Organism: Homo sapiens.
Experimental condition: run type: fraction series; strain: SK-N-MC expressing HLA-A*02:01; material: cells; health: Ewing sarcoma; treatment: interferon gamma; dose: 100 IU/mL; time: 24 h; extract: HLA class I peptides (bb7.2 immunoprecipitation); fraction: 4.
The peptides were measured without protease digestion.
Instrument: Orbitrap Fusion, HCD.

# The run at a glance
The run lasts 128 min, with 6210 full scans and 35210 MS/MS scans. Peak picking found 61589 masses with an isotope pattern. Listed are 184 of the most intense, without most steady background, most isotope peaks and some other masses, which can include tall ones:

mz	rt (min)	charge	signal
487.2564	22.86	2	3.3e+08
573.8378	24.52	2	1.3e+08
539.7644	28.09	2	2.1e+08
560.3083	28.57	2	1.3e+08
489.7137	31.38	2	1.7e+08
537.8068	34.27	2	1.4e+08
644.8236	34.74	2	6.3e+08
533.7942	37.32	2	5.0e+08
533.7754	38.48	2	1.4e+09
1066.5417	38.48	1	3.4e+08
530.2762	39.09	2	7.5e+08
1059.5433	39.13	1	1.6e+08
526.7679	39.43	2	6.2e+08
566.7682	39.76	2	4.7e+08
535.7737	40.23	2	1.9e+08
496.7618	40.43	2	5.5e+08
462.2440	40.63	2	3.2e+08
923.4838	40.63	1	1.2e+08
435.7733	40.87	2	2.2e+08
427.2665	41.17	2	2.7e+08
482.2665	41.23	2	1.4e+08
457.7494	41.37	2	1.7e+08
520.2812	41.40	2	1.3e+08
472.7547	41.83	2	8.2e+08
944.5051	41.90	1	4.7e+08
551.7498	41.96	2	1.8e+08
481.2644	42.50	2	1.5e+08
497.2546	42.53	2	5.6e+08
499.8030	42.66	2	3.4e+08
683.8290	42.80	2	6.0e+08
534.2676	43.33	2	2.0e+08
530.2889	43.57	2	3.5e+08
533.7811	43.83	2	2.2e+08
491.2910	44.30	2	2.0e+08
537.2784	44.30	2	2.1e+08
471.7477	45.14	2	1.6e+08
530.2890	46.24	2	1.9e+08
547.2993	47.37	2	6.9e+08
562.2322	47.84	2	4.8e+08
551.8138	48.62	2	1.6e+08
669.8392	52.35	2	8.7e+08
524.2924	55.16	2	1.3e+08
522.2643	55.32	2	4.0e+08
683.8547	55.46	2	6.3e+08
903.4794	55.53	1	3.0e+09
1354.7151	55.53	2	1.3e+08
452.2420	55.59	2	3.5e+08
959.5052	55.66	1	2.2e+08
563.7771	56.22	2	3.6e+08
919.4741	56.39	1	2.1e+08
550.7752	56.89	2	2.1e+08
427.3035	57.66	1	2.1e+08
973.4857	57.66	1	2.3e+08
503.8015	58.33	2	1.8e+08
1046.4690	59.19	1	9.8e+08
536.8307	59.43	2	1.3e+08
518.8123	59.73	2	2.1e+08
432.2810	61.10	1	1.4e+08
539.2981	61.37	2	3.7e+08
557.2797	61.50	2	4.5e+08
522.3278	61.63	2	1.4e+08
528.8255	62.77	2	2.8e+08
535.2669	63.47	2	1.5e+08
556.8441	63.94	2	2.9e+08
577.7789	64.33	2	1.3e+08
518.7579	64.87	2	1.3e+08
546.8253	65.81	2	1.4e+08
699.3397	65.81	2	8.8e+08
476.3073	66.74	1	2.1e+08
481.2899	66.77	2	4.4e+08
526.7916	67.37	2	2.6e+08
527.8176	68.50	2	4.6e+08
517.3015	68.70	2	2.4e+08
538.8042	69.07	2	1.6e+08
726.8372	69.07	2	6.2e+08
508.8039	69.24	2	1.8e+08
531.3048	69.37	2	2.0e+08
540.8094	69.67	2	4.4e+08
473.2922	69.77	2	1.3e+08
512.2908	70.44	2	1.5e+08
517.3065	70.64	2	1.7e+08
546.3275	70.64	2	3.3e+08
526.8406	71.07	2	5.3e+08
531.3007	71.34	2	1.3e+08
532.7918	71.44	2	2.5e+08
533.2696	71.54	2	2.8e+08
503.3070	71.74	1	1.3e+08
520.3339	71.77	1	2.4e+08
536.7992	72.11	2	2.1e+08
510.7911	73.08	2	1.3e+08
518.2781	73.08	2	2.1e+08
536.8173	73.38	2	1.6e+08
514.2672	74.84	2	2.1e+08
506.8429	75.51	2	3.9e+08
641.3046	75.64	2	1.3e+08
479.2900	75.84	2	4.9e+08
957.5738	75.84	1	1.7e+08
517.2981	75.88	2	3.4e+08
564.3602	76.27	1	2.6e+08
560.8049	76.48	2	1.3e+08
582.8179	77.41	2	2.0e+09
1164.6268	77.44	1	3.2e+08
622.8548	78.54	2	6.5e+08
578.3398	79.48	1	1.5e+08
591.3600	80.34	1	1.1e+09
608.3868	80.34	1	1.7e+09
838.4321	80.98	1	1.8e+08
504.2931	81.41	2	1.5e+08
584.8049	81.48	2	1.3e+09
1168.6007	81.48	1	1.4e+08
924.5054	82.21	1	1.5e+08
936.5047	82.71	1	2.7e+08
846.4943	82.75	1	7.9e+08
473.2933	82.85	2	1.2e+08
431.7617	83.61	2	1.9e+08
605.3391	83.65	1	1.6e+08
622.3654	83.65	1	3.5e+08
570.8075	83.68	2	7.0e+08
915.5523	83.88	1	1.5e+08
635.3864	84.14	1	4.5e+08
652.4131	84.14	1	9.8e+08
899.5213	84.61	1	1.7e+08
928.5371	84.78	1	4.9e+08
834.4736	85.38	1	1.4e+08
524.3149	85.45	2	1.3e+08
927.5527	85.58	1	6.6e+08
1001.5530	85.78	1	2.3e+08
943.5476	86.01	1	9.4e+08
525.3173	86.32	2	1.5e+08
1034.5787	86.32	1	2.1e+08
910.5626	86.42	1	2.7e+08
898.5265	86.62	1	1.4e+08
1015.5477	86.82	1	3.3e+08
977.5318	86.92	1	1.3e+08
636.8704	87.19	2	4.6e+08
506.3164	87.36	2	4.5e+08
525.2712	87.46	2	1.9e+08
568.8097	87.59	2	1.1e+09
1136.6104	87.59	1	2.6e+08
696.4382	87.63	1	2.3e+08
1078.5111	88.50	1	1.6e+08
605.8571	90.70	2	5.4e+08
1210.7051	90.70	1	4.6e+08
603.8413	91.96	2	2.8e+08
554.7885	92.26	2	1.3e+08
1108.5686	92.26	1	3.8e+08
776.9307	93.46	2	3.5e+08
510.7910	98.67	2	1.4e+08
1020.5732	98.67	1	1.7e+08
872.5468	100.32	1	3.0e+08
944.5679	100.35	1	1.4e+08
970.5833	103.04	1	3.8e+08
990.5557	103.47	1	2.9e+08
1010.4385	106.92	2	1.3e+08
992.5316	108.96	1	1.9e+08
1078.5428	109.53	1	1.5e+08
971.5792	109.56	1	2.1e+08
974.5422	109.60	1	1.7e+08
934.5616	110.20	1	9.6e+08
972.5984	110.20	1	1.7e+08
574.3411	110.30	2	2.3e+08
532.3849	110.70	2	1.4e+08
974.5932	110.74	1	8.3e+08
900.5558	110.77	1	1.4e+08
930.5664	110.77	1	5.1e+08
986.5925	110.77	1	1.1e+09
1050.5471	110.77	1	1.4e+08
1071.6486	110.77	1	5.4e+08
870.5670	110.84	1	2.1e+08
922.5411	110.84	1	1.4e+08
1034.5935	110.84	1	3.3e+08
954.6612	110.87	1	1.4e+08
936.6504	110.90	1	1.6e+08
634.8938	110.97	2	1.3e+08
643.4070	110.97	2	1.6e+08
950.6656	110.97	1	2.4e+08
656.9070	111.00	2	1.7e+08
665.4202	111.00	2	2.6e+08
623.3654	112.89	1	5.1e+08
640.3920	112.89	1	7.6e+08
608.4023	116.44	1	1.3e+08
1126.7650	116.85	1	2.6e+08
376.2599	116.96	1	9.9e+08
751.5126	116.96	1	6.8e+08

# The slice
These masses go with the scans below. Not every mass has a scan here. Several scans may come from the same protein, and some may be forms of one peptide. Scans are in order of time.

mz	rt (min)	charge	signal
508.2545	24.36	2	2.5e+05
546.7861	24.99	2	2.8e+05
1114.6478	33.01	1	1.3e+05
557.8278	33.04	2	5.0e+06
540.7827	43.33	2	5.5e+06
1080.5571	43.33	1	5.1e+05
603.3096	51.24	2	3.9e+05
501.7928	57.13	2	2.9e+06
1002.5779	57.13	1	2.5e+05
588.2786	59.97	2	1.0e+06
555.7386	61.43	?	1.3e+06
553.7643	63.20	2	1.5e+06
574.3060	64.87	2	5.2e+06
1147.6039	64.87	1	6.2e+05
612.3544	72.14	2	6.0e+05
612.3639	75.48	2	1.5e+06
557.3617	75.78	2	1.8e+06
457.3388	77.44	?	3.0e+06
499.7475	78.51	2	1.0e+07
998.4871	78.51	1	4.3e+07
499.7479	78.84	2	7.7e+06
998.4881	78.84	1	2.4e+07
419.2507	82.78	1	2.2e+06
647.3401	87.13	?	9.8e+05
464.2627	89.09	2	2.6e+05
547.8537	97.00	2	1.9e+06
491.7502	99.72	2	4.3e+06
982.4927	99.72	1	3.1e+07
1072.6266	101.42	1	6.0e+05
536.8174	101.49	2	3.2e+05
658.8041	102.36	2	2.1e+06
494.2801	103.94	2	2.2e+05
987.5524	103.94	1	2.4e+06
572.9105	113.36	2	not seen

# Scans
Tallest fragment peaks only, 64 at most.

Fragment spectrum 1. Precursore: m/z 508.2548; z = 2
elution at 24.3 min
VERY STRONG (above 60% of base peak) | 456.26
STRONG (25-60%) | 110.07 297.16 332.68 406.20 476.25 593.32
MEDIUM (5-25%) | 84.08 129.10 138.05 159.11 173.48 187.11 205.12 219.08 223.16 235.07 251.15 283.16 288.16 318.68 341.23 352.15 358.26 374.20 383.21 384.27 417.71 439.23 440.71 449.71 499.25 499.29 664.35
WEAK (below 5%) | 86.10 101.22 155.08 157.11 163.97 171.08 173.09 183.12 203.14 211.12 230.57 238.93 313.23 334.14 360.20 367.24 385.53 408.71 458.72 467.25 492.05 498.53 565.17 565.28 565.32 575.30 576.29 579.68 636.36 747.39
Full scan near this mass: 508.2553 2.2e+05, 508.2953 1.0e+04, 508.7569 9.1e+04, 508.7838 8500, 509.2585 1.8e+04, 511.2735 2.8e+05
Proposed peptide: RALDHAM[Oxidation]SV, confident, 99%
Fragment assignments: 205.12 y2 +SV; 352.15 y3 +M[Oxidation]; 341.23 b3 +RAL; 456.26 b4 +D; 593.32 b5 +H; 297.16 b5^2; 664.35 b6 +A; 332.68 b6^2; 406.20 b7^2 +M[Oxidation]; 449.71 b8^2 +S; 187.11 y2-H2O; 334.14 y3-H2O; 211.12 b2-NH3; 439.23 b4-NH3; 575.30 b5-H2O; 576.29 b5-NH3; 288.16 b5-H2O^2; 747.39 b7-CH4SO; 440.71 b8-H2O^2; 313.23 a3; 565.32 a5; 636.36 a6; 476.25 precursor-CH4SO^2; 499.25 precursor-H2O^2; 219.08 AM[Oxidation] internal; 235.07 M[Oxidation]S internal; 86.10 Imm-L/I; 110.07 Imm-H

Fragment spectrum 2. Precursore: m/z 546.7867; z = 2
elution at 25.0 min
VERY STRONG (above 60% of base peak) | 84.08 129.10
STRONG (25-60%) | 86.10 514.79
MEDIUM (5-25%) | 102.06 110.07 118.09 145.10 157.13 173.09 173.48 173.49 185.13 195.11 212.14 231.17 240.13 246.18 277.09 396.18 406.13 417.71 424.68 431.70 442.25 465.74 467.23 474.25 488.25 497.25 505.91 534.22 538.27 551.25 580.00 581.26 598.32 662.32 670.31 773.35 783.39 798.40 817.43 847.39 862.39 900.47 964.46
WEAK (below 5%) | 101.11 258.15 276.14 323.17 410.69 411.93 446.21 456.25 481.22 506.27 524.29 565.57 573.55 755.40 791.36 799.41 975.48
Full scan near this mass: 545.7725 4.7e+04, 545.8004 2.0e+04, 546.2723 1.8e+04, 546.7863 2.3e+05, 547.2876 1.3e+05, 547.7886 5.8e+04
Proposed peptide: KM[Oxidation]EEKEALV, confident, 99%
Fragment assignments: 118.09 y1 +V; 231.17 y2 +L; 817.43 y7; 964.46 y8 +M[Oxidation]; 276.14 b2 +KM[Oxidation]; 534.22 b4 +EE; 662.32 b5 +K; 791.36 b6 +E; 396.18 b6^2; 862.39 b7 +A; 431.70 b7^2; 975.48 b8 +L; 488.25 b8^2; 900.47 y8-CH4SO; 212.14 b2-CH4SO; 598.32 b5-CH4SO; 773.35 b6-H2O; 798.40 b7-CH4SO; 101.11 a1; 514.79 precursor-CH4SO^2; 538.27 precursor-NH3^2; 406.13 M[Oxidation]EE internal; 84.08 Imm-K-NH3; 86.10 Imm-L/I; 102.06 Imm-E

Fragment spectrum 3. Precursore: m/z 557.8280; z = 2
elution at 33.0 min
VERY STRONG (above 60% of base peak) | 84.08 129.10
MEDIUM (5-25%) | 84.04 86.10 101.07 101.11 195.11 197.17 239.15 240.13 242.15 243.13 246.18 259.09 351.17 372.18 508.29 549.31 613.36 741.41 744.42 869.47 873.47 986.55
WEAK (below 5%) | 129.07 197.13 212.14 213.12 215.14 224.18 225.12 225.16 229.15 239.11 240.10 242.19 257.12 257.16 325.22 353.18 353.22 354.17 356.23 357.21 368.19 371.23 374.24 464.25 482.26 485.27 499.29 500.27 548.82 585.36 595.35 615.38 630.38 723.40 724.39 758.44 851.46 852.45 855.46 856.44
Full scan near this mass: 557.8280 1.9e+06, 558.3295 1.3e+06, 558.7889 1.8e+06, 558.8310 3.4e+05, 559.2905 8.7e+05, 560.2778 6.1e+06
Proposed peptide: KLEELQQKV, confident, 99%
Fragment assignments: 246.18 y2 +KV; 374.24 y3 +Q; 615.38 y5 +LQ; 744.42 y6 +E; 873.47 y7 +E; 986.55 y8 +L; 242.19 b2 +KL; 371.23 b3 +E; 500.27 b4 +E; 613.36 b5 +L; 741.41 b6 +Q; 869.47 b7 +Q; 499.29 b8^2 +K; 229.15 y2-NH3; 356.23 y3-H2O; 357.21 y3-NH3; 485.27 y4-NH3; 855.46 y7-H2O; 856.44 y7-NH3; 224.18 b2-H2O; 225.16 b2-NH3; 353.22 b3-H2O; 482.26 b4-H2O; 595.35 b5-H2O; 723.40 b6-H2O; 724.39 b6-NH3; 851.46 b7-H2O; 852.45 b7-NH3; 101.11 a1; 585.36 a5; 548.82 precursor-H2O^2; 549.31 precursor-NH3^2; 354.17 LEE-H2O internal; 372.18 LEE internal; 84.04 Imm-E-H2O; 84.08 Imm-K-NH3; 86.10 Imm-L/I; 101.07 Imm-Q

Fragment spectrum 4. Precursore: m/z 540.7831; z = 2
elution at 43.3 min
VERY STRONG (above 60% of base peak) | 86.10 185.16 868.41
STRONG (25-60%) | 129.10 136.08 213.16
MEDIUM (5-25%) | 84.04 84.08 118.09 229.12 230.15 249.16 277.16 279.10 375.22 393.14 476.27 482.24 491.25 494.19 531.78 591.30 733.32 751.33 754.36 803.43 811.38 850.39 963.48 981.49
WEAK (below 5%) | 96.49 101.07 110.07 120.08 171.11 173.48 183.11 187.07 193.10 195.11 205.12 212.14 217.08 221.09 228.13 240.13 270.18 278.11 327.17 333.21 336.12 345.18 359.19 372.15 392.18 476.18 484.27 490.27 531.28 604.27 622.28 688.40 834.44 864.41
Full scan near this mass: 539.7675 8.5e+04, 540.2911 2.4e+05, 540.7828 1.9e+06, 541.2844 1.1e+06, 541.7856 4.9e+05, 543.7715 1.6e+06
Proposed peptide: VLGGYDTKEV, confident, 99%
Fragment assignments: 118.09 y1 +V; 375.22 y3 +KE; 476.27 y4 +T; 591.30 y5 +D; 754.36 y6 +Y; 811.38 y7 +G; 868.41 y8 +G; 981.49 y9 +L; 491.25 y9^2; 213.16 b2 +VL; 270.18 b3 +G; 490.27 b5 +GY; 834.44 b8 +DTK; 963.48 b9 +E; 482.24 b9^2; 229.12 y2-H2O; 850.39 y8-H2O; 185.16 a2; 531.78 precursor-H2O^2; 171.11 LG internal; 193.10 GY-CO internal; 212.14 TK-H2O internal; 217.08 DT internal; 221.09 GY internal; 228.13 LGG internal; 230.15 TK internal; 278.11 GGY internal; 279.10 YD internal; 327.17 DTK-H2O internal; 336.12 GYD internal; 345.18 DTK internal; 359.19 TKE internal; 393.14 GGYD internal; 84.04 Imm-E-H2O; 84.08 Imm-K-NH3; 86.10 Imm-L/I; 136.08 Imm-Y
Likely co-fragmented peptide: YLDAGQVKSV (2+), giving 205.12 y2; 277.16 b2; 333.21 y3; 392.18 b3; 688.40 y7; 803.43 y8

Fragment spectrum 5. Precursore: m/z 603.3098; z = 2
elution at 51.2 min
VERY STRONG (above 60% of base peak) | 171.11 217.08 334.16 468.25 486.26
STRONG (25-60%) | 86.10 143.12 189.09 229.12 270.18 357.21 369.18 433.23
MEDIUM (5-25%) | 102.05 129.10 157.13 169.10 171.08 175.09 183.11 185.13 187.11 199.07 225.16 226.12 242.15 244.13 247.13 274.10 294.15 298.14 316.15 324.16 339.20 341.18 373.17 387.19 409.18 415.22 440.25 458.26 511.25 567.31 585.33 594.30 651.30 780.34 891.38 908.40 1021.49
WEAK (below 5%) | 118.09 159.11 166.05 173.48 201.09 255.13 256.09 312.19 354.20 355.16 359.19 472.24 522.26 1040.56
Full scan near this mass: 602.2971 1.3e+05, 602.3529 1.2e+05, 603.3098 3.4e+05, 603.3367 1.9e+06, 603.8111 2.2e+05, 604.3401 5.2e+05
Proposed peptide: ALLQEEIDKM[Oxidation], fairly confident, 90%
Fragment assignments: 166.05 y1 +M[Oxidation]; 294.15 y2 +K; 409.18 y3 +D; 522.26 y4 +I; 651.30 y5 +E; 780.34 y6 +E; 908.40 y7 +Q; 1021.49 y8 +L; 511.25 y8^2; 185.13 b2 +AL; 1040.56 b9; 458.26 y4-CH4SO; 891.38 y7-NH3; 157.13 a2; 594.30 precursor-H2O^2; 86.10 Imm-L/I; 102.05 Imm-E

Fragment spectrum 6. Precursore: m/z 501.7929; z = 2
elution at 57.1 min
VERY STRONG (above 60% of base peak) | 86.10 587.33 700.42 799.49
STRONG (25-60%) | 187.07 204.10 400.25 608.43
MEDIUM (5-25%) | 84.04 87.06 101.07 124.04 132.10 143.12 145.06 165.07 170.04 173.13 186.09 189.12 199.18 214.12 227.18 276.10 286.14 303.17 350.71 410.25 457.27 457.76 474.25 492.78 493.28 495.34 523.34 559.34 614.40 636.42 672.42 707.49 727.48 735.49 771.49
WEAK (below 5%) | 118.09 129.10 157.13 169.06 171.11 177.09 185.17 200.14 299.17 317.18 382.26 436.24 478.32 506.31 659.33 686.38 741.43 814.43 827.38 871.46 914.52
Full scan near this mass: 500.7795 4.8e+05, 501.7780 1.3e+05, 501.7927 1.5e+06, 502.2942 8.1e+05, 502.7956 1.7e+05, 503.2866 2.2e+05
Proposed peptide: RM[Oxidation]GLIIVNA, confident, 99%
Fragment assignments: 204.10 y2 +NA; 303.17 y3 +V; 474.25 b4; 587.33 b5 +I; 700.42 b6 +I; 350.71 b6^2; 799.49 b7 +V; 400.25 b7^2; 457.27 b8^2 +N; 186.09 y2-H2O; 187.07 y2-NH3; 286.14 y3-NH3; 410.25 b4-CH4SO; 523.34 b5-CH4SO; 636.42 b6-CH4SO; 735.49 b7-CH4SO; 559.34 a5; 672.42 a6; 771.49 a7; 492.78 precursor-H2O^2; 493.28 precursor-NH3^2; 143.12 GL-CO internal; 171.11 GL internal; 214.12 VN internal; 86.10 Imm-L/I; 87.06 Imm-N
Likely co-fragmented peptide: ILTETQQGL (2+), giving 132.10 y1; 189.12 y2; 227.18 b2; 317.18 y3; 686.38 b6; 814.43 b7; 871.46 b8

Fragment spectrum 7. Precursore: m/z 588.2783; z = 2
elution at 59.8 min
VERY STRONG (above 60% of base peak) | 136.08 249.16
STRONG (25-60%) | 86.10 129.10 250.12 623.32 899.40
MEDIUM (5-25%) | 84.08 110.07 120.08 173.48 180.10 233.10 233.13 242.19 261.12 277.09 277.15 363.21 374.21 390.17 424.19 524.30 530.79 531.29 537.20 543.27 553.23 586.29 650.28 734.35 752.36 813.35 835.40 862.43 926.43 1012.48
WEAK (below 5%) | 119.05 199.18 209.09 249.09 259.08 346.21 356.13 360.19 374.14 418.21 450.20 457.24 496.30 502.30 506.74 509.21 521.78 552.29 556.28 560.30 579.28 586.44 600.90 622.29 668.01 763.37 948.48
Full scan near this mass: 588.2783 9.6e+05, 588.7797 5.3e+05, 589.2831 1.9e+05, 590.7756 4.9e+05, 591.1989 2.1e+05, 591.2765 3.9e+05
Proposed peptide: YLM[Oxidation]EPYIKC, confident, 99%
Fragment assignments: 250.12 y2 +KC; 363.21 y3 +I; 623.32 y5 +PY; 752.36 y6 +E; 899.40 y7 +M[Oxidation]; 450.20 y7^2; 1012.48 y8 +L; 506.74 y8^2; 277.15 b2 +YL; 424.19 b3 +M[Oxidation]; 553.23 b4 +E; 650.28 b5 +P; 813.35 b6 +Y; 926.43 b7 +I; 233.10 y2-NH3; 734.35 y6-H2O; 835.40 y7-CH4SO; 418.21 y7-CH4SO^2; 948.48 y8-CH4SO; 360.19 b3-CH4SO; 586.29 b5-CH4SO; 862.43 b7-CH4SO; 249.16 a2; 622.29 a5; 556.28 precursor-CH4SO^2; 579.28 precursor-H2O^2; 242.19 IK internal; 249.09 M[Oxidation]E-CO internal; 259.08 M[Oxidation]E-H2O internal; 261.12 LM[Oxidation] internal; 277.09 M[Oxidation]E internal; 356.13 M[Oxidation]EP-H2O internal; 374.14 M[Oxidation]EP internal; 374.21 PYI internal; 390.17 LM[Oxidation]E internal; 502.30 PYIK internal; 537.20 M[Oxidation]EPY internal; 84.08 Imm-K-NH3; 86.10 Imm-L/I; 136.08 Imm-Y

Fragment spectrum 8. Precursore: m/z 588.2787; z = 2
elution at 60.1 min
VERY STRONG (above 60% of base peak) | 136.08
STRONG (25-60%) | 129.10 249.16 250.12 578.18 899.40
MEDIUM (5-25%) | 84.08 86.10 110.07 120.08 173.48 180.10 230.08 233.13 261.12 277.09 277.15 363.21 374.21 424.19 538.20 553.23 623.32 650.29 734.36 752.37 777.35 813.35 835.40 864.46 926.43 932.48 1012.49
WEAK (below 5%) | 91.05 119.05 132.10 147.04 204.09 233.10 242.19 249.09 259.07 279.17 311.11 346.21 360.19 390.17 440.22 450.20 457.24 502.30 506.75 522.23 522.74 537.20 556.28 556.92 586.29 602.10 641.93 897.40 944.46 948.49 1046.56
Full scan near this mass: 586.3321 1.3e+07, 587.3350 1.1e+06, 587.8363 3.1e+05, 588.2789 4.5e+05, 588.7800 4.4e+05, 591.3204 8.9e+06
Same precursor as scan 7 and at about the same time. Recurring here: scan 7's y2, y3, y5, y6, y7, y7^2, y8 and y8^2.
Proposed peptide: YLM[Oxidation]EPYIKC, confident, 99%
Fragment assignments: 250.12 y2 +KC; 363.21 y3 +I; 623.32 y5 +PY; 752.37 y6 +E; 899.40 y7 +M[Oxidation]; 450.20 y7^2; 1012.49 y8 +L; 506.75 y8^2; 277.15 b2 +YL; 424.19 b3 +M[Oxidation]; 553.23 b4 +E; 650.29 b5 +P; 813.35 b6 +Y; 926.43 b7 +I; 233.10 y2-NH3; 734.36 y6-H2O; 835.40 y7-CH4SO; 948.49 y8-CH4SO; 360.19 b3-CH4SO; 249.16 a2; 556.28 precursor-CH4SO^2; 233.13 PY-CO internal; 242.19 IK internal; 249.09 M[Oxidation]E-CO internal; 259.07 M[Oxidation]E-H2O internal; 261.12 PY internal; 277.09 M[Oxidation]E internal; 374.21 PYI internal; 390.17 LM[Oxidation]E internal; 502.30 PYIK internal; 537.20 M[Oxidation]EPY internal; 84.08 Imm-K-NH3; 86.10 Imm-L/I; 136.08 Imm-Y

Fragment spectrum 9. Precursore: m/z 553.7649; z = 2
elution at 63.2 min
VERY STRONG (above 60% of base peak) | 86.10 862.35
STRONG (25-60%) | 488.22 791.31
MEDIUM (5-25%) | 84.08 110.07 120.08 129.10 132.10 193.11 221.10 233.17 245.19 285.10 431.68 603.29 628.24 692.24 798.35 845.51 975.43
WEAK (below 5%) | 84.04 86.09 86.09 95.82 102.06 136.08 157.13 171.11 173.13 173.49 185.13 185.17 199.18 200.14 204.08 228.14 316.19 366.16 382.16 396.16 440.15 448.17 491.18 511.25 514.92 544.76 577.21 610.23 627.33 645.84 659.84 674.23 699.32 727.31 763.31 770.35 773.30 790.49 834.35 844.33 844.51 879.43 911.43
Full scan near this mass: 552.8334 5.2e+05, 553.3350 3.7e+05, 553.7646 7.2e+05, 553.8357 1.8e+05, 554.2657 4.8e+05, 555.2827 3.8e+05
Proposed peptide: HM[Oxidation]YEDVALI, confident, 99%
Fragment assignments: 132.10 y1 +I; 245.19 y2 +L; 285.10 b2 +HM[Oxidation]; 448.17 b3 +Y; 577.21 b4 +E; 692.24 b5 +D; 791.31 b6 +V; 396.16 b6^2; 862.35 b7 +A; 431.68 b7^2; 975.43 b8 +L; 488.22 b8^2; 221.10 b2-CH4SO; 628.24 b5-CH4SO; 674.23 b5-H2O; 727.31 b6-CH4SO; 773.30 b6-H2O; 798.35 b7-CH4SO; 844.33 b7-H2O; 911.43 b8-CH4SO; 763.31 a6; 834.35 a7; 544.76 precursor-H2O^2; 157.13 AL-CO internal; 171.11 VA internal; 185.13 AL internal; 440.15 M[Oxidation]YE internal; 84.04 Imm-E-H2O; 86.10 Imm-L/I; 102.06 Imm-E; 110.07 Imm-H; 136.08 Imm-Y

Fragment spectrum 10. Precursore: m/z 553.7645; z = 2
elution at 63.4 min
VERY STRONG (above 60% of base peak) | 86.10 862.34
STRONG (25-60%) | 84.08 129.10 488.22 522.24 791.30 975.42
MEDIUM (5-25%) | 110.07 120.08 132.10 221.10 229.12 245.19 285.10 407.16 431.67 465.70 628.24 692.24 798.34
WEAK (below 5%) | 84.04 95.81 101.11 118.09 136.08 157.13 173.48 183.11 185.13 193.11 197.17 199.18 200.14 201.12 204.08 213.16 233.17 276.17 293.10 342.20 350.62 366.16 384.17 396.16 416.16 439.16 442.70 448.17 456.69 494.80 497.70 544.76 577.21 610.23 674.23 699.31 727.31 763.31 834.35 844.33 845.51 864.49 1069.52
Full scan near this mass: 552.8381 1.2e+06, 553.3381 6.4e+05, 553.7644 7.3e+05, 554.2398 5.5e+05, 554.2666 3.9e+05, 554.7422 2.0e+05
Same precursor as scan 9 and at about the same time. Shared peaks include scan 9's b6, b6^2, b7, b7^2, b8, b8^2, y1 and y2.
Proposed peptide: HM[Oxidation]YEDVALI, confident, 99%
Fragment assignments: 132.10 y1 +I; 245.19 y2 +L; 285.10 b2 +HM[Oxidation]; 448.17 b3 +Y; 577.21 b4 +E; 692.24 b5 +D; 791.30 b6 +V; 396.16 b6^2; 862.34 b7 +A; 431.67 b7^2; 975.42 b8 +L; 488.22 b8^2; 221.10 b2-CH4SO; 384.17 b3-CH4SO; 628.24 b5-CH4SO; 674.23 b5-H2O; 727.31 b6-CH4SO; 798.34 b7-CH4SO; 844.33 b7-H2O; 763.31 a6; 834.35 a7; 544.76 precursor-H2O^2; 157.13 AL-CO internal; 185.13 AL internal; 84.04 Imm-E-H2O; 86.10 Imm-L/I; 110.07 Imm-H; 136.08 Imm-Y

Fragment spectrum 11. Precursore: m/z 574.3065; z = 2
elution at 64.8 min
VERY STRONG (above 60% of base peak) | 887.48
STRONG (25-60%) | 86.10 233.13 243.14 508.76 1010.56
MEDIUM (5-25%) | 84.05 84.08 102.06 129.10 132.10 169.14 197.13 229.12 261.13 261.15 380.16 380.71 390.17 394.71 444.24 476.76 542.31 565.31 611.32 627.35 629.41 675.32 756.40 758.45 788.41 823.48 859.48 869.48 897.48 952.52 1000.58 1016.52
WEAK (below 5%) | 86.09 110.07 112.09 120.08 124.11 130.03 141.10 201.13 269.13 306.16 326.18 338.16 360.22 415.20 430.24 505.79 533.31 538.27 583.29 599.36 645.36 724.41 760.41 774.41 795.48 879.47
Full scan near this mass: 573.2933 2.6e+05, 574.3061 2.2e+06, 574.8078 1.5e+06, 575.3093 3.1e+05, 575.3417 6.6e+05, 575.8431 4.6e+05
Proposed peptide: M[Oxidation]LEERIVEL, confident, 99%
Fragment assignments: 132.10 y1 +L; 261.15 y2 +E; 360.22 y3 +V; 629.41 y5 +RI; 758.45 y6 +E; 1000.58 y8 +LE; 261.13 b2 +M[Oxidation]L; 390.17 b3 +E; 675.32 b5 +ER; 338.16 b5^2; 788.41 b6 +I; 394.71 b6^2; 887.48 b7 +V; 444.24 b7^2; 1016.52 b8 +E; 508.76 b8^2; 243.14 y2-H2O; 869.48 y7-H2O; 197.13 b2-CH4SO; 326.18 b3-CH4SO; 611.32 b5-CH4SO; 724.41 b6-CH4SO; 823.48 b7-CH4SO; 952.52 b8-CH4SO; 233.13 a2; 760.41 a6; 859.48 a7; 542.31 precursor-CH4SO^2; 565.31 precursor-H2O^2; 201.13 VE-CO internal; 229.12 VE internal; 415.20 EER internal; 84.05 Imm-E-H2O; 86.10 Imm-L/I; 102.06 Imm-E; 112.09 Imm-R-NH3

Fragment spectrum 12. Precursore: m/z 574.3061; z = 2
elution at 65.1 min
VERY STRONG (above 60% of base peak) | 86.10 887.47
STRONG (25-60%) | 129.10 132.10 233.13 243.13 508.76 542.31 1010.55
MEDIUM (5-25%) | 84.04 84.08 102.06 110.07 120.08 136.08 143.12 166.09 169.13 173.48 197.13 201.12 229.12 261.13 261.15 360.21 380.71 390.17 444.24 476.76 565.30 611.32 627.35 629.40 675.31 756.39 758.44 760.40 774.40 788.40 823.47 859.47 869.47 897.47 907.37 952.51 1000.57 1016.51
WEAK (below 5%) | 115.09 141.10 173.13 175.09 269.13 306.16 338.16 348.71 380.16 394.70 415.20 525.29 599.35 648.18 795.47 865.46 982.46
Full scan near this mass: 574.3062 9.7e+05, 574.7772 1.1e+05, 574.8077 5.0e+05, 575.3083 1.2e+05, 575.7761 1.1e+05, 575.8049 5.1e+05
The same precursor as scan 11 and at about the same time. The peaks in common include scan 11's b8, b8^2, y1, y2, y3, y5, y6 and y8.
Proposed peptide: M[Oxidation]LEERIVEL, confident, 99%
Fragment assignments: 132.10 y1 +L; 261.15 y2 +E; 360.21 y3 +V; 629.40 y5 +RI; 758.44 y6 +E; 1000.57 y8 +LE; 261.13 b2 +M[Oxidation]L; 390.17 b3 +E; 675.31 b5 +ER; 338.16 b5^2; 788.40 b6 +I; 394.70 b6^2; 887.47 b7 +V; 444.24 b7^2; 1016.51 b8 +E; 508.76 b8^2; 243.13 y2-H2O; 197.13 b2-CH4SO; 611.32 b5-CH4SO; 823.47 b7-CH4SO; 952.51 b8-CH4SO; 233.13 a2; 760.40 a6; 859.47 a7; 542.31 precursor-CH4SO^2; 565.30 precursor-H2O^2; 201.12 VE-CO internal; 229.12 VE internal; 415.20 EER internal; 84.04 Imm-E-H2O; 86.10 Imm-L/I; 102.06 Imm-E

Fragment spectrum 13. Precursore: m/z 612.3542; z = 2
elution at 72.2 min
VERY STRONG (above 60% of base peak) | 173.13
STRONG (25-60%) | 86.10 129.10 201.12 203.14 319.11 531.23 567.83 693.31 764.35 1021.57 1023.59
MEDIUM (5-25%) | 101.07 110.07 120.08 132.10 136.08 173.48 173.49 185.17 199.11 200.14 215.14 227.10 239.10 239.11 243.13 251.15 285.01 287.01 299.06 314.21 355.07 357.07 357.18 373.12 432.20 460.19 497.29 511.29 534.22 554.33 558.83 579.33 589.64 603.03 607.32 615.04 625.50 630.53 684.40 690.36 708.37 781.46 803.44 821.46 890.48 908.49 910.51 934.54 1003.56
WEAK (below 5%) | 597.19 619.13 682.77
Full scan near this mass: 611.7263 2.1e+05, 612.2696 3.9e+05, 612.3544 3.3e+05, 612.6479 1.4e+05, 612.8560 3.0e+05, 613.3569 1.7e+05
Proposed peptide: TVIENIHTIIA, confident, 99%
Fragment assignments: 203.14 y2 +IA; 554.33 y5 +HTI; 781.46 y7 +NI; 910.51 y8 +E; 1023.59 y9 +I; 201.12 b2 +TV; 314.21 b3 +I; 908.49 b8; 1021.57 b9 +I; 511.29 b9^2; 567.83 b10^2 +I; 890.48 b8-H2O; 1003.56 b9-H2O; 558.83 b10-H2O^2; 173.13 a2; 215.14 TI internal; 239.11 HT internal; 243.13 IE internal; 251.15 IH internal; 357.18 IEN internal; 86.10 Imm-L/I; 110.07 Imm-H

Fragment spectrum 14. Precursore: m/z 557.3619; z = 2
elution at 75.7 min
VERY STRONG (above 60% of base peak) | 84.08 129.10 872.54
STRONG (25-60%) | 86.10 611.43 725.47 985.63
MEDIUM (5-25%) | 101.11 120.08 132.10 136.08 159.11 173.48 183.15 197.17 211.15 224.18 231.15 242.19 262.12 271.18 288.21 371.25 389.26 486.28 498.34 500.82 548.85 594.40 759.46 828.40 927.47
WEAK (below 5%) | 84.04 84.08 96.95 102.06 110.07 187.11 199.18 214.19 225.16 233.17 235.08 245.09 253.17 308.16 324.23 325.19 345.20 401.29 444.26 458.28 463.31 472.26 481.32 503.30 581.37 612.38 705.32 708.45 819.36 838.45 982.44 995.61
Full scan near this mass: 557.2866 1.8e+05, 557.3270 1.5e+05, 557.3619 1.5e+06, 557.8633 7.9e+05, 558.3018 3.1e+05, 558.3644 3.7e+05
Proposed peptide: KLFNPLIRL, confident, 99%
Fragment assignments: 132.10 y1 +L; 288.21 y2 +R; 401.29 y3 +I; 611.43 y5 +PL; 725.47 y6 +N; 872.54 y7 +F; 985.63 y8 +L; 242.19 b2 +KL; 389.26 b3 +F; 503.30 b4 +N; 271.18 y2-NH3; 594.40 y5-NH3; 708.45 y6-NH3; 224.18 b2-H2O; 225.16 b2-NH3; 371.25 b3-H2O; 486.28 b4-NH3; 101.11 a1; 214.19 a2; 548.85 precursor-NH3^2; 183.15 PL-CO internal; 211.15 PL internal; 262.12 FN internal; 324.23 PLI internal; 325.19 NPL internal; 472.26 LFNP internal; 84.08 Imm-K-NH3; 86.10 Imm-L/I; 120.08 Imm-F

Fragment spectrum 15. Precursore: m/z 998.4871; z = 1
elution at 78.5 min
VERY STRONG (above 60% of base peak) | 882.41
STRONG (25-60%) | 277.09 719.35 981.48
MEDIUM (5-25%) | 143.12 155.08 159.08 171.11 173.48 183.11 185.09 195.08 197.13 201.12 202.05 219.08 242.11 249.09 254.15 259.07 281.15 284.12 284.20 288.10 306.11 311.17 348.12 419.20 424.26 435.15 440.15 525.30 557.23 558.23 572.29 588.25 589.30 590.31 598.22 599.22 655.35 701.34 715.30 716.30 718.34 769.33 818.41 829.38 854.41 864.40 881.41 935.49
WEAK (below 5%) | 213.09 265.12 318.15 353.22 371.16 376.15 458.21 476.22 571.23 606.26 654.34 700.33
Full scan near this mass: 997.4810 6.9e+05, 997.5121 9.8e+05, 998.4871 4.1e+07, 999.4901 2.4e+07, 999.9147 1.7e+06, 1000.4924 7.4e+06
Proposed peptide: GLLSAM[Oxidation]EYV, confident, 99%
Fragment assignments: 281.15 y2 +YV; 557.23 y4 +M[Oxidation]E; 715.30 y6 +SA; 171.11 b2 +GL; 284.20 b3 +L; 589.30 b6 +SAM[Oxidation]; 718.34 b7 +E; 881.41 b8 +Y; 353.22 b4-H2O; 424.26 b5-H2O; 525.30 b6-CH4SO; 654.34 b7-CH4SO; 700.33 b7-H2O; 143.12 a2

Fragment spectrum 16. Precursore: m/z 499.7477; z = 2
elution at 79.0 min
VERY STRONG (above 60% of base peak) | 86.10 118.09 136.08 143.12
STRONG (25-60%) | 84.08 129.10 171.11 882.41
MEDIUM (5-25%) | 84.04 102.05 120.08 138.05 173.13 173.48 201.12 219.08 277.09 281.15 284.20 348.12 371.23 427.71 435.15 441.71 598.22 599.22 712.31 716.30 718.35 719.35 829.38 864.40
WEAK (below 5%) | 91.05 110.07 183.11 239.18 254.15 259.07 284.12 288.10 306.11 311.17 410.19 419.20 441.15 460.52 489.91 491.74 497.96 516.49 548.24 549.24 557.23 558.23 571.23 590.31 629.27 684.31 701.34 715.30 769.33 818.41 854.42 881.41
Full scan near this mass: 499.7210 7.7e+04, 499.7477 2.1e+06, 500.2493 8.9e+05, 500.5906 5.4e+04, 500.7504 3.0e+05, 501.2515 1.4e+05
Same neutral mass as scan 15, at another charge and at about the same time. Shared peaks include that scan's b2, b3, b7, b8, y2, y4 and y6.
Proposed peptide: GLLSAM[Oxidation]EYV, confident, 99%
Fragment assignments: 118.09 y1 +V; 281.15 y2 +Y; 410.19 y3 +E; 557.23 y4 +M[Oxidation]; 715.30 y6 +SA; 171.11 b2 +GL; 284.20 b3 +L; 371.23 b4 +S; 718.35 b7 +AM[Oxidation]E; 881.41 b8 +Y; 143.12 a2; 173.13 LS-CO internal; 183.11 LS-H2O internal; 201.12 LS internal; 219.08 AM[Oxidation] internal; 259.07 M[Oxidation]E-H2O internal; 277.09 M[Oxidation]E internal; 288.10 SAM[Oxidation]-H2O internal; 306.11 SAM[Oxidation] internal; 348.12 AM[Oxidation]E internal; 419.20 LSAM[Oxidation] internal; 435.15 SAM[Oxidation]E internal; 84.04 Imm-E-H2O; 86.10 Imm-L/I; 102.05 Imm-E; 136.08 Imm-Y

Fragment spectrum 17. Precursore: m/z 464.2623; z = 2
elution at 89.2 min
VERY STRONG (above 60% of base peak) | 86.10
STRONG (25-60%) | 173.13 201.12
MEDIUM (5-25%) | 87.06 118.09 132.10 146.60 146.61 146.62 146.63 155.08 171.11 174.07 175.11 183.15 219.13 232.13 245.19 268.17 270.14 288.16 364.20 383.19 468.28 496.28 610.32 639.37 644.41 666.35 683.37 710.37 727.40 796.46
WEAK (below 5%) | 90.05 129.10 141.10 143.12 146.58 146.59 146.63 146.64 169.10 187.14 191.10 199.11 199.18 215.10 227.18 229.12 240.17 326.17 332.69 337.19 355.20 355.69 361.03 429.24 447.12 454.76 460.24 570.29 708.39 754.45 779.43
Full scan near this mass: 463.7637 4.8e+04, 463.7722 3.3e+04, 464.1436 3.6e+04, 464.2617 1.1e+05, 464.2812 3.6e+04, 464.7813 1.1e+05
Proposed peptide: SLPGIDINV, confident, 99%
Fragment assignments: 118.09 y1 +V; 232.13 y2 +N; 460.24 y4 +DI; 727.40 y7 +PGI; 201.12 b2 +SL; 355.20 b4 +PG; 468.28 b5 +I; 215.10 y2-NH3; 710.37 y7-NH3; 337.19 b4-H2O; 173.13 a2; 143.12 GI-CO internal; 155.08 PG internal; 171.11 GI internal; 229.12 ID internal; 268.17 LPG internal; 383.19 PGID internal; 496.28 PGIDI internal; 610.32 PGIDIN internal; 86.10 Imm-L/I; 87.06 Imm-N

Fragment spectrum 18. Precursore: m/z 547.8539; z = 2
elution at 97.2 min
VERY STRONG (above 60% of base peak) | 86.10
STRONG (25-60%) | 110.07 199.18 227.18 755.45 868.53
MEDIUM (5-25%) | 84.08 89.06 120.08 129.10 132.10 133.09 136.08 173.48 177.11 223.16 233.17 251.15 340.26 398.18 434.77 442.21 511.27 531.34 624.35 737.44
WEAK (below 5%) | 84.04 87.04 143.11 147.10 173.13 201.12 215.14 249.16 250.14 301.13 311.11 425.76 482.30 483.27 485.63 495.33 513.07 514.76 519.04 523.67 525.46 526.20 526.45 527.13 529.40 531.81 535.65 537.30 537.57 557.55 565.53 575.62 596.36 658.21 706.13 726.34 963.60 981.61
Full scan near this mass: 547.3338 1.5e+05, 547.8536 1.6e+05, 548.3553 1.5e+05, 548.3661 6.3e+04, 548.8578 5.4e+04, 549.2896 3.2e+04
Proposed peptide: ILIPYHILI, confident, 99%
Fragment assignments: 132.10 y1 +I; 495.33 y4 +HIL; 755.45 y6 +PY; 868.53 y7 +I; 434.77 y7^2; 981.61 y8 +L; 227.18 b2 +IL; 340.26 b3 +I; 737.44 b6 +PYH; 425.76 b7^2 +I; 963.60 b8 +L; 482.30 b8^2; 199.18 a2; 223.16 HI-CO internal; 251.15 HI internal; 301.13 YH internal; 398.18 PYH internal; 511.27 IPYH internal; 624.35 PYHIL internal; 86.10 Imm-L/I; 110.07 Imm-H; 136.08 Imm-Y

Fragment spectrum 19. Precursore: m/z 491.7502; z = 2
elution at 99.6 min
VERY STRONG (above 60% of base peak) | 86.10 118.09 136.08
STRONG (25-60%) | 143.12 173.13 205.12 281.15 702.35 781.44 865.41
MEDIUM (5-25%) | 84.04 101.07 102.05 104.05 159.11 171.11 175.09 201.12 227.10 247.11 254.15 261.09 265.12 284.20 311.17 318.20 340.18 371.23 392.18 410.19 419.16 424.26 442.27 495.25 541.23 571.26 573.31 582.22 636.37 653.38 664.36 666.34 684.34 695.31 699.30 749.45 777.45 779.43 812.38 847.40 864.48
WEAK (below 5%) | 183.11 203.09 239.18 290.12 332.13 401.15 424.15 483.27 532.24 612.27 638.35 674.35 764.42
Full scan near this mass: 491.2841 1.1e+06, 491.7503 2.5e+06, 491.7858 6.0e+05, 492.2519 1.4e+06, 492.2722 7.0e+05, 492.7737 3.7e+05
Against scan 15, this peptide measures about 15.99 Da lighter. The peaks in common include that scan's b2, b3 and y2. Moved by the same mass: that scan's b6 to 573.31, b7 to 702.35, b8 to 865.41, y4 to 541.23, y6 to 699.30.
Proposed peptide: GLLSAMEYV, confident, 99%
Fragment assignments: 118.09 y1 +V; 281.15 y2 +Y; 410.19 y3 +E; 541.23 y4 +M; 612.27 y5 +A; 699.30 y6 +S; 812.38 y7 +L; 171.11 b2 +GL; 284.20 b3 +L; 371.23 b4 +S; 442.27 b5 +A; 573.31 b6 +M; 702.35 b7 +E; 865.41 b8 +Y; 392.18 y3-H2O; 424.26 b5-H2O; 684.34 b7-H2O; 847.40 b8-H2O; 143.12 a2; 674.35 a7; 173.13 LS-CO internal; 175.09 AM-CO internal; 183.11 LS-H2O internal; 201.12 LS internal; 203.09 AM internal; 261.09 ME internal; 290.12 SAM internal; 332.13 AME internal; 419.16 SAME internal; 424.15 MEY internal; 84.04 Imm-E-H2O; 86.10 Imm-L/I; 102.05 Imm-E; 104.05 Imm-M; 136.08 Imm-Y

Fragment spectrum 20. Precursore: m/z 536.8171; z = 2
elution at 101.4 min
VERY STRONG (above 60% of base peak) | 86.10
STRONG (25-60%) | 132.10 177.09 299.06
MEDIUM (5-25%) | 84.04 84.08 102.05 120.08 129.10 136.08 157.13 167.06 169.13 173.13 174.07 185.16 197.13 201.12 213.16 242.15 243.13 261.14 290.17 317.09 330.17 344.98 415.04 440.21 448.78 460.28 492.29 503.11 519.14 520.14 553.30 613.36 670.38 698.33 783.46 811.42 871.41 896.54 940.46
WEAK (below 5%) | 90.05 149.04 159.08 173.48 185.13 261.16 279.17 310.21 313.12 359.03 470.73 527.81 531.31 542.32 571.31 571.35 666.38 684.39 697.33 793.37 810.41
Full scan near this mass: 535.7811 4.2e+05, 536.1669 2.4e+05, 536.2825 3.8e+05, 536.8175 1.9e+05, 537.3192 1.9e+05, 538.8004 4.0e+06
Proposed peptide: IVSELAGLLSA, confident, 99%
Fragment assignments: 90.05 y1 +A; 177.09 y2 +S; 290.17 y3 +L; 460.28 y5 +GL; 531.31 y6 +A; 213.16 b2 +IV; 542.32 b5 +SEL; 613.36 b6 +A; 670.38 b7 +G; 783.46 b8 +L; 896.54 b9 +L; 159.08 y2-H2O; 185.16 a2; 527.81 precursor-H2O^2; 242.15 LAG internal; 330.17 SEL internal; 84.04 Imm-E-H2O; 86.10 Imm-L/I; 102.05 Imm-E

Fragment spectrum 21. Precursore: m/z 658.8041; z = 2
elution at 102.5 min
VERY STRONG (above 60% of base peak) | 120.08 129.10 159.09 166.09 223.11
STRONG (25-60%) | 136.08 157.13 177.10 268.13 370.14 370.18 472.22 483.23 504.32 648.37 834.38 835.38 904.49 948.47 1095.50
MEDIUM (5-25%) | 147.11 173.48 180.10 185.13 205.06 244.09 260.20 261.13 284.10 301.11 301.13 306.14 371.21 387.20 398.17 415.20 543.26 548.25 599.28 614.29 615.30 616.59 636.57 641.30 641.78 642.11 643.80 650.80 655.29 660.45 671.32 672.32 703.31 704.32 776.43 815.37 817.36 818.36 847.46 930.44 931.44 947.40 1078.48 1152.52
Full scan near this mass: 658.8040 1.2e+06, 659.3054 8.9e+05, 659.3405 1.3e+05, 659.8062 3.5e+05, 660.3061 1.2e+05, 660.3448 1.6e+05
Proposed peptide: ALWNEGYIM[Oxidation]GF, confident, 99%
Fragment assignments: 166.09 y1 +F; 223.11 y2 +G; 370.14 y3 +M[Oxidation]; 483.23 y4 +I; 703.31 y6 +GY; 185.13 b2 +AL; 371.21 b3 +W; 614.29 b5 +NE; 671.32 b6 +G; 834.38 b7 +Y; 306.14 y3-CH4SO; 817.36 b7-NH3; 930.44 b8-NH3; 157.13 a2; 301.11 NEG internal; 543.26 LWNE internal; 120.08 Imm-F; 136.08 Imm-Y; 159.09 Imm-W

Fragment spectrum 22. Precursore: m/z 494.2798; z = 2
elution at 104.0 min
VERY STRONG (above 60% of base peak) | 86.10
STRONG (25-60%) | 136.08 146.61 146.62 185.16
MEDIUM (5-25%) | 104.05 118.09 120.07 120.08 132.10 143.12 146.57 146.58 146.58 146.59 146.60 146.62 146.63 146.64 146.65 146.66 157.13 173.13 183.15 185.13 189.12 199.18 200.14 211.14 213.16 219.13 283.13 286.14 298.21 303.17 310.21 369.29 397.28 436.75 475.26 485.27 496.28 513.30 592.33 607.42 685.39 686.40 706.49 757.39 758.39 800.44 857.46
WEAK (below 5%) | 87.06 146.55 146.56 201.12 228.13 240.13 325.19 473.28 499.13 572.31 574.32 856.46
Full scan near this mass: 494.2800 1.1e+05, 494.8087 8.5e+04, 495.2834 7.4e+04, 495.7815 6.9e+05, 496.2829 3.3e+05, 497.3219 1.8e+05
Proposed peptide: VLFDPINGL, confident, 99%
Fragment assignments: 132.10 y1 +L; 189.12 y2 +G; 303.17 y3 +N; 513.30 y5 +PI; 213.16 b2 +VL; 475.26 b4 +FD; 572.31 b5 +P; 685.39 b6 +I; 856.46 b8 +NG; 286.14 y3-NH3; 496.28 y5-NH3; 757.39 y7-H2O; 185.16 a2; 485.27 precursor-H2O^2; 325.19 PIN internal; 86.10 Imm-L/I; 87.06 Imm-N; 120.08 Imm-F
Likely co-fragmented peptide: ALLVPLVYT (2+), giving 120.07 y1; 185.13 b2; 283.13 y2; 298.21 b3; 397.28 b4; 592.33 y5; 607.42 b6; 706.49 b7

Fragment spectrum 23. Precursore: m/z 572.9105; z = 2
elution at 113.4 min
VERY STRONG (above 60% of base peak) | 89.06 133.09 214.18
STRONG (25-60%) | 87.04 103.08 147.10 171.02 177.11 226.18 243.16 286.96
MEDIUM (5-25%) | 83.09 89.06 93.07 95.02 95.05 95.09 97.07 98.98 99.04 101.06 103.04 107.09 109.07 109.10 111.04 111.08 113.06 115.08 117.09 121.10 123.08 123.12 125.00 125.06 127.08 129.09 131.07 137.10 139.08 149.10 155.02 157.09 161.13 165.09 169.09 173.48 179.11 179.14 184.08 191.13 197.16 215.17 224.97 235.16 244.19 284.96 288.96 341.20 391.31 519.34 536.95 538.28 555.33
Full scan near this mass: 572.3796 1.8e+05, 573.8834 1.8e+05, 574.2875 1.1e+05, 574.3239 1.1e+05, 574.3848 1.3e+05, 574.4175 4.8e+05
Proposed peptide: not identified

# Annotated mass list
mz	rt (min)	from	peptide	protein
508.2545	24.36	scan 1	RALDHAM[Oxidation]SV	PAXBP1
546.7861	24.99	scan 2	KM[Oxidation]EEKEALV	SLF1
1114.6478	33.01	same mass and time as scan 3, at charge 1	KLEELQQKV	STAT3
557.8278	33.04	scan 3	KLEELQQKV	STAT3
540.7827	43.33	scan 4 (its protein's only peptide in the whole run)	VLGGYDTKEV	CHAC1 (rests on one peptide)
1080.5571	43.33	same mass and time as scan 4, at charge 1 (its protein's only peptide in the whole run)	VLGGYDTKEV	CHAC1 (rests on one peptide)
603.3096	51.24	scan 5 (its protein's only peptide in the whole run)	ALLQEEIDKM[Oxidation]	CENPQ (rests on one peptide)
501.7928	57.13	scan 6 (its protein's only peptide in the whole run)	RM[Oxidation]GLIIVNA	DNAJC11 (rests on one peptide)
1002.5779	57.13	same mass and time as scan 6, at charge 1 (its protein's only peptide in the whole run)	RM[Oxidation]GLIIVNA	DNAJC11 (rests on one peptide)
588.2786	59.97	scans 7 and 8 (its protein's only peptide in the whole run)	YLM[Oxidation]EPYIKC	TADA2A (rests on one peptide)
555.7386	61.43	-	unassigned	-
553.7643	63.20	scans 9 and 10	HM[Oxidation]YEDVALI	DENND5A
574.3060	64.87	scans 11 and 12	M[Oxidation]LEERIVEL	STAT3
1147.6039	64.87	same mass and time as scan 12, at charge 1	M[Oxidation]LEERIVEL	STAT3
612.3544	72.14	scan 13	TVIENIHTIIA	USP24
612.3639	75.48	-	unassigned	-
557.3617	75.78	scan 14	KLFNPLIRL	PAXBP1
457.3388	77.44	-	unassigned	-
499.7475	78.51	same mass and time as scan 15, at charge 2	GLLSAM[Oxidation]EYV	STAT3
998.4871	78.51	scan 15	GLLSAM[Oxidation]EYV	STAT3
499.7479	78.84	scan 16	GLLSAM[Oxidation]EYV	STAT3
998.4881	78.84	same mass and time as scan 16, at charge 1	GLLSAM[Oxidation]EYV	STAT3
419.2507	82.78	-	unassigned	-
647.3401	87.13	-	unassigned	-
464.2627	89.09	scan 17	SLPGIDINV	SLF1
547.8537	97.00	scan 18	ILIPYHILI	DENND5A
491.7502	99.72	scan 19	GLLSAMEYV	STAT3
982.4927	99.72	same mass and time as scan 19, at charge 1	GLLSAMEYV	STAT3
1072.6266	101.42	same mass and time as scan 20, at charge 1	IVSELAGLLSA	STAT3
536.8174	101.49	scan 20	IVSELAGLLSA	STAT3
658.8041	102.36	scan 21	ALWNEGYIM[Oxidation]GF	STAT3
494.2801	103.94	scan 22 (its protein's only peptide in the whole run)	VLFDPINGL	N4BP1 (rests on one peptide)
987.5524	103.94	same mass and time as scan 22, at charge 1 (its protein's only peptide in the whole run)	VLFDPINGL	N4BP1 (rests on one peptide)
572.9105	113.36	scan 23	unassigned	-

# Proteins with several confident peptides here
- Scans 1 and 14: 2 peptides of PAX3- and PAX7-binding protein 1 (PAXBP1, Q9Y5B6). These scans cover residues 624-632 and 893-901 of its 917 residues.
- Scans 2 and 17: 2 peptides of SMC5-SMC6 complex localization factor protein 1 (SLF1, Q9BQI6). These scans cover residues 16-24 and 828-836 of its 1058 residues.
- Scans 3, 11, 12, 15, 16, 19, 20 and 21: 5 peptides of Signal transducer and activator of transcription 3 (STAT3, P40763). These scans cover residues 217-231, 283-291, 304-312 and 578-588 of its 770 residues.
- Scans 9, 10 and 18: 2 peptides of DENN domain-containing protein 5A (DENND5A, Q6IQ26). These scans cover residues 952-960 and 1246-1254 of its 1287 residues.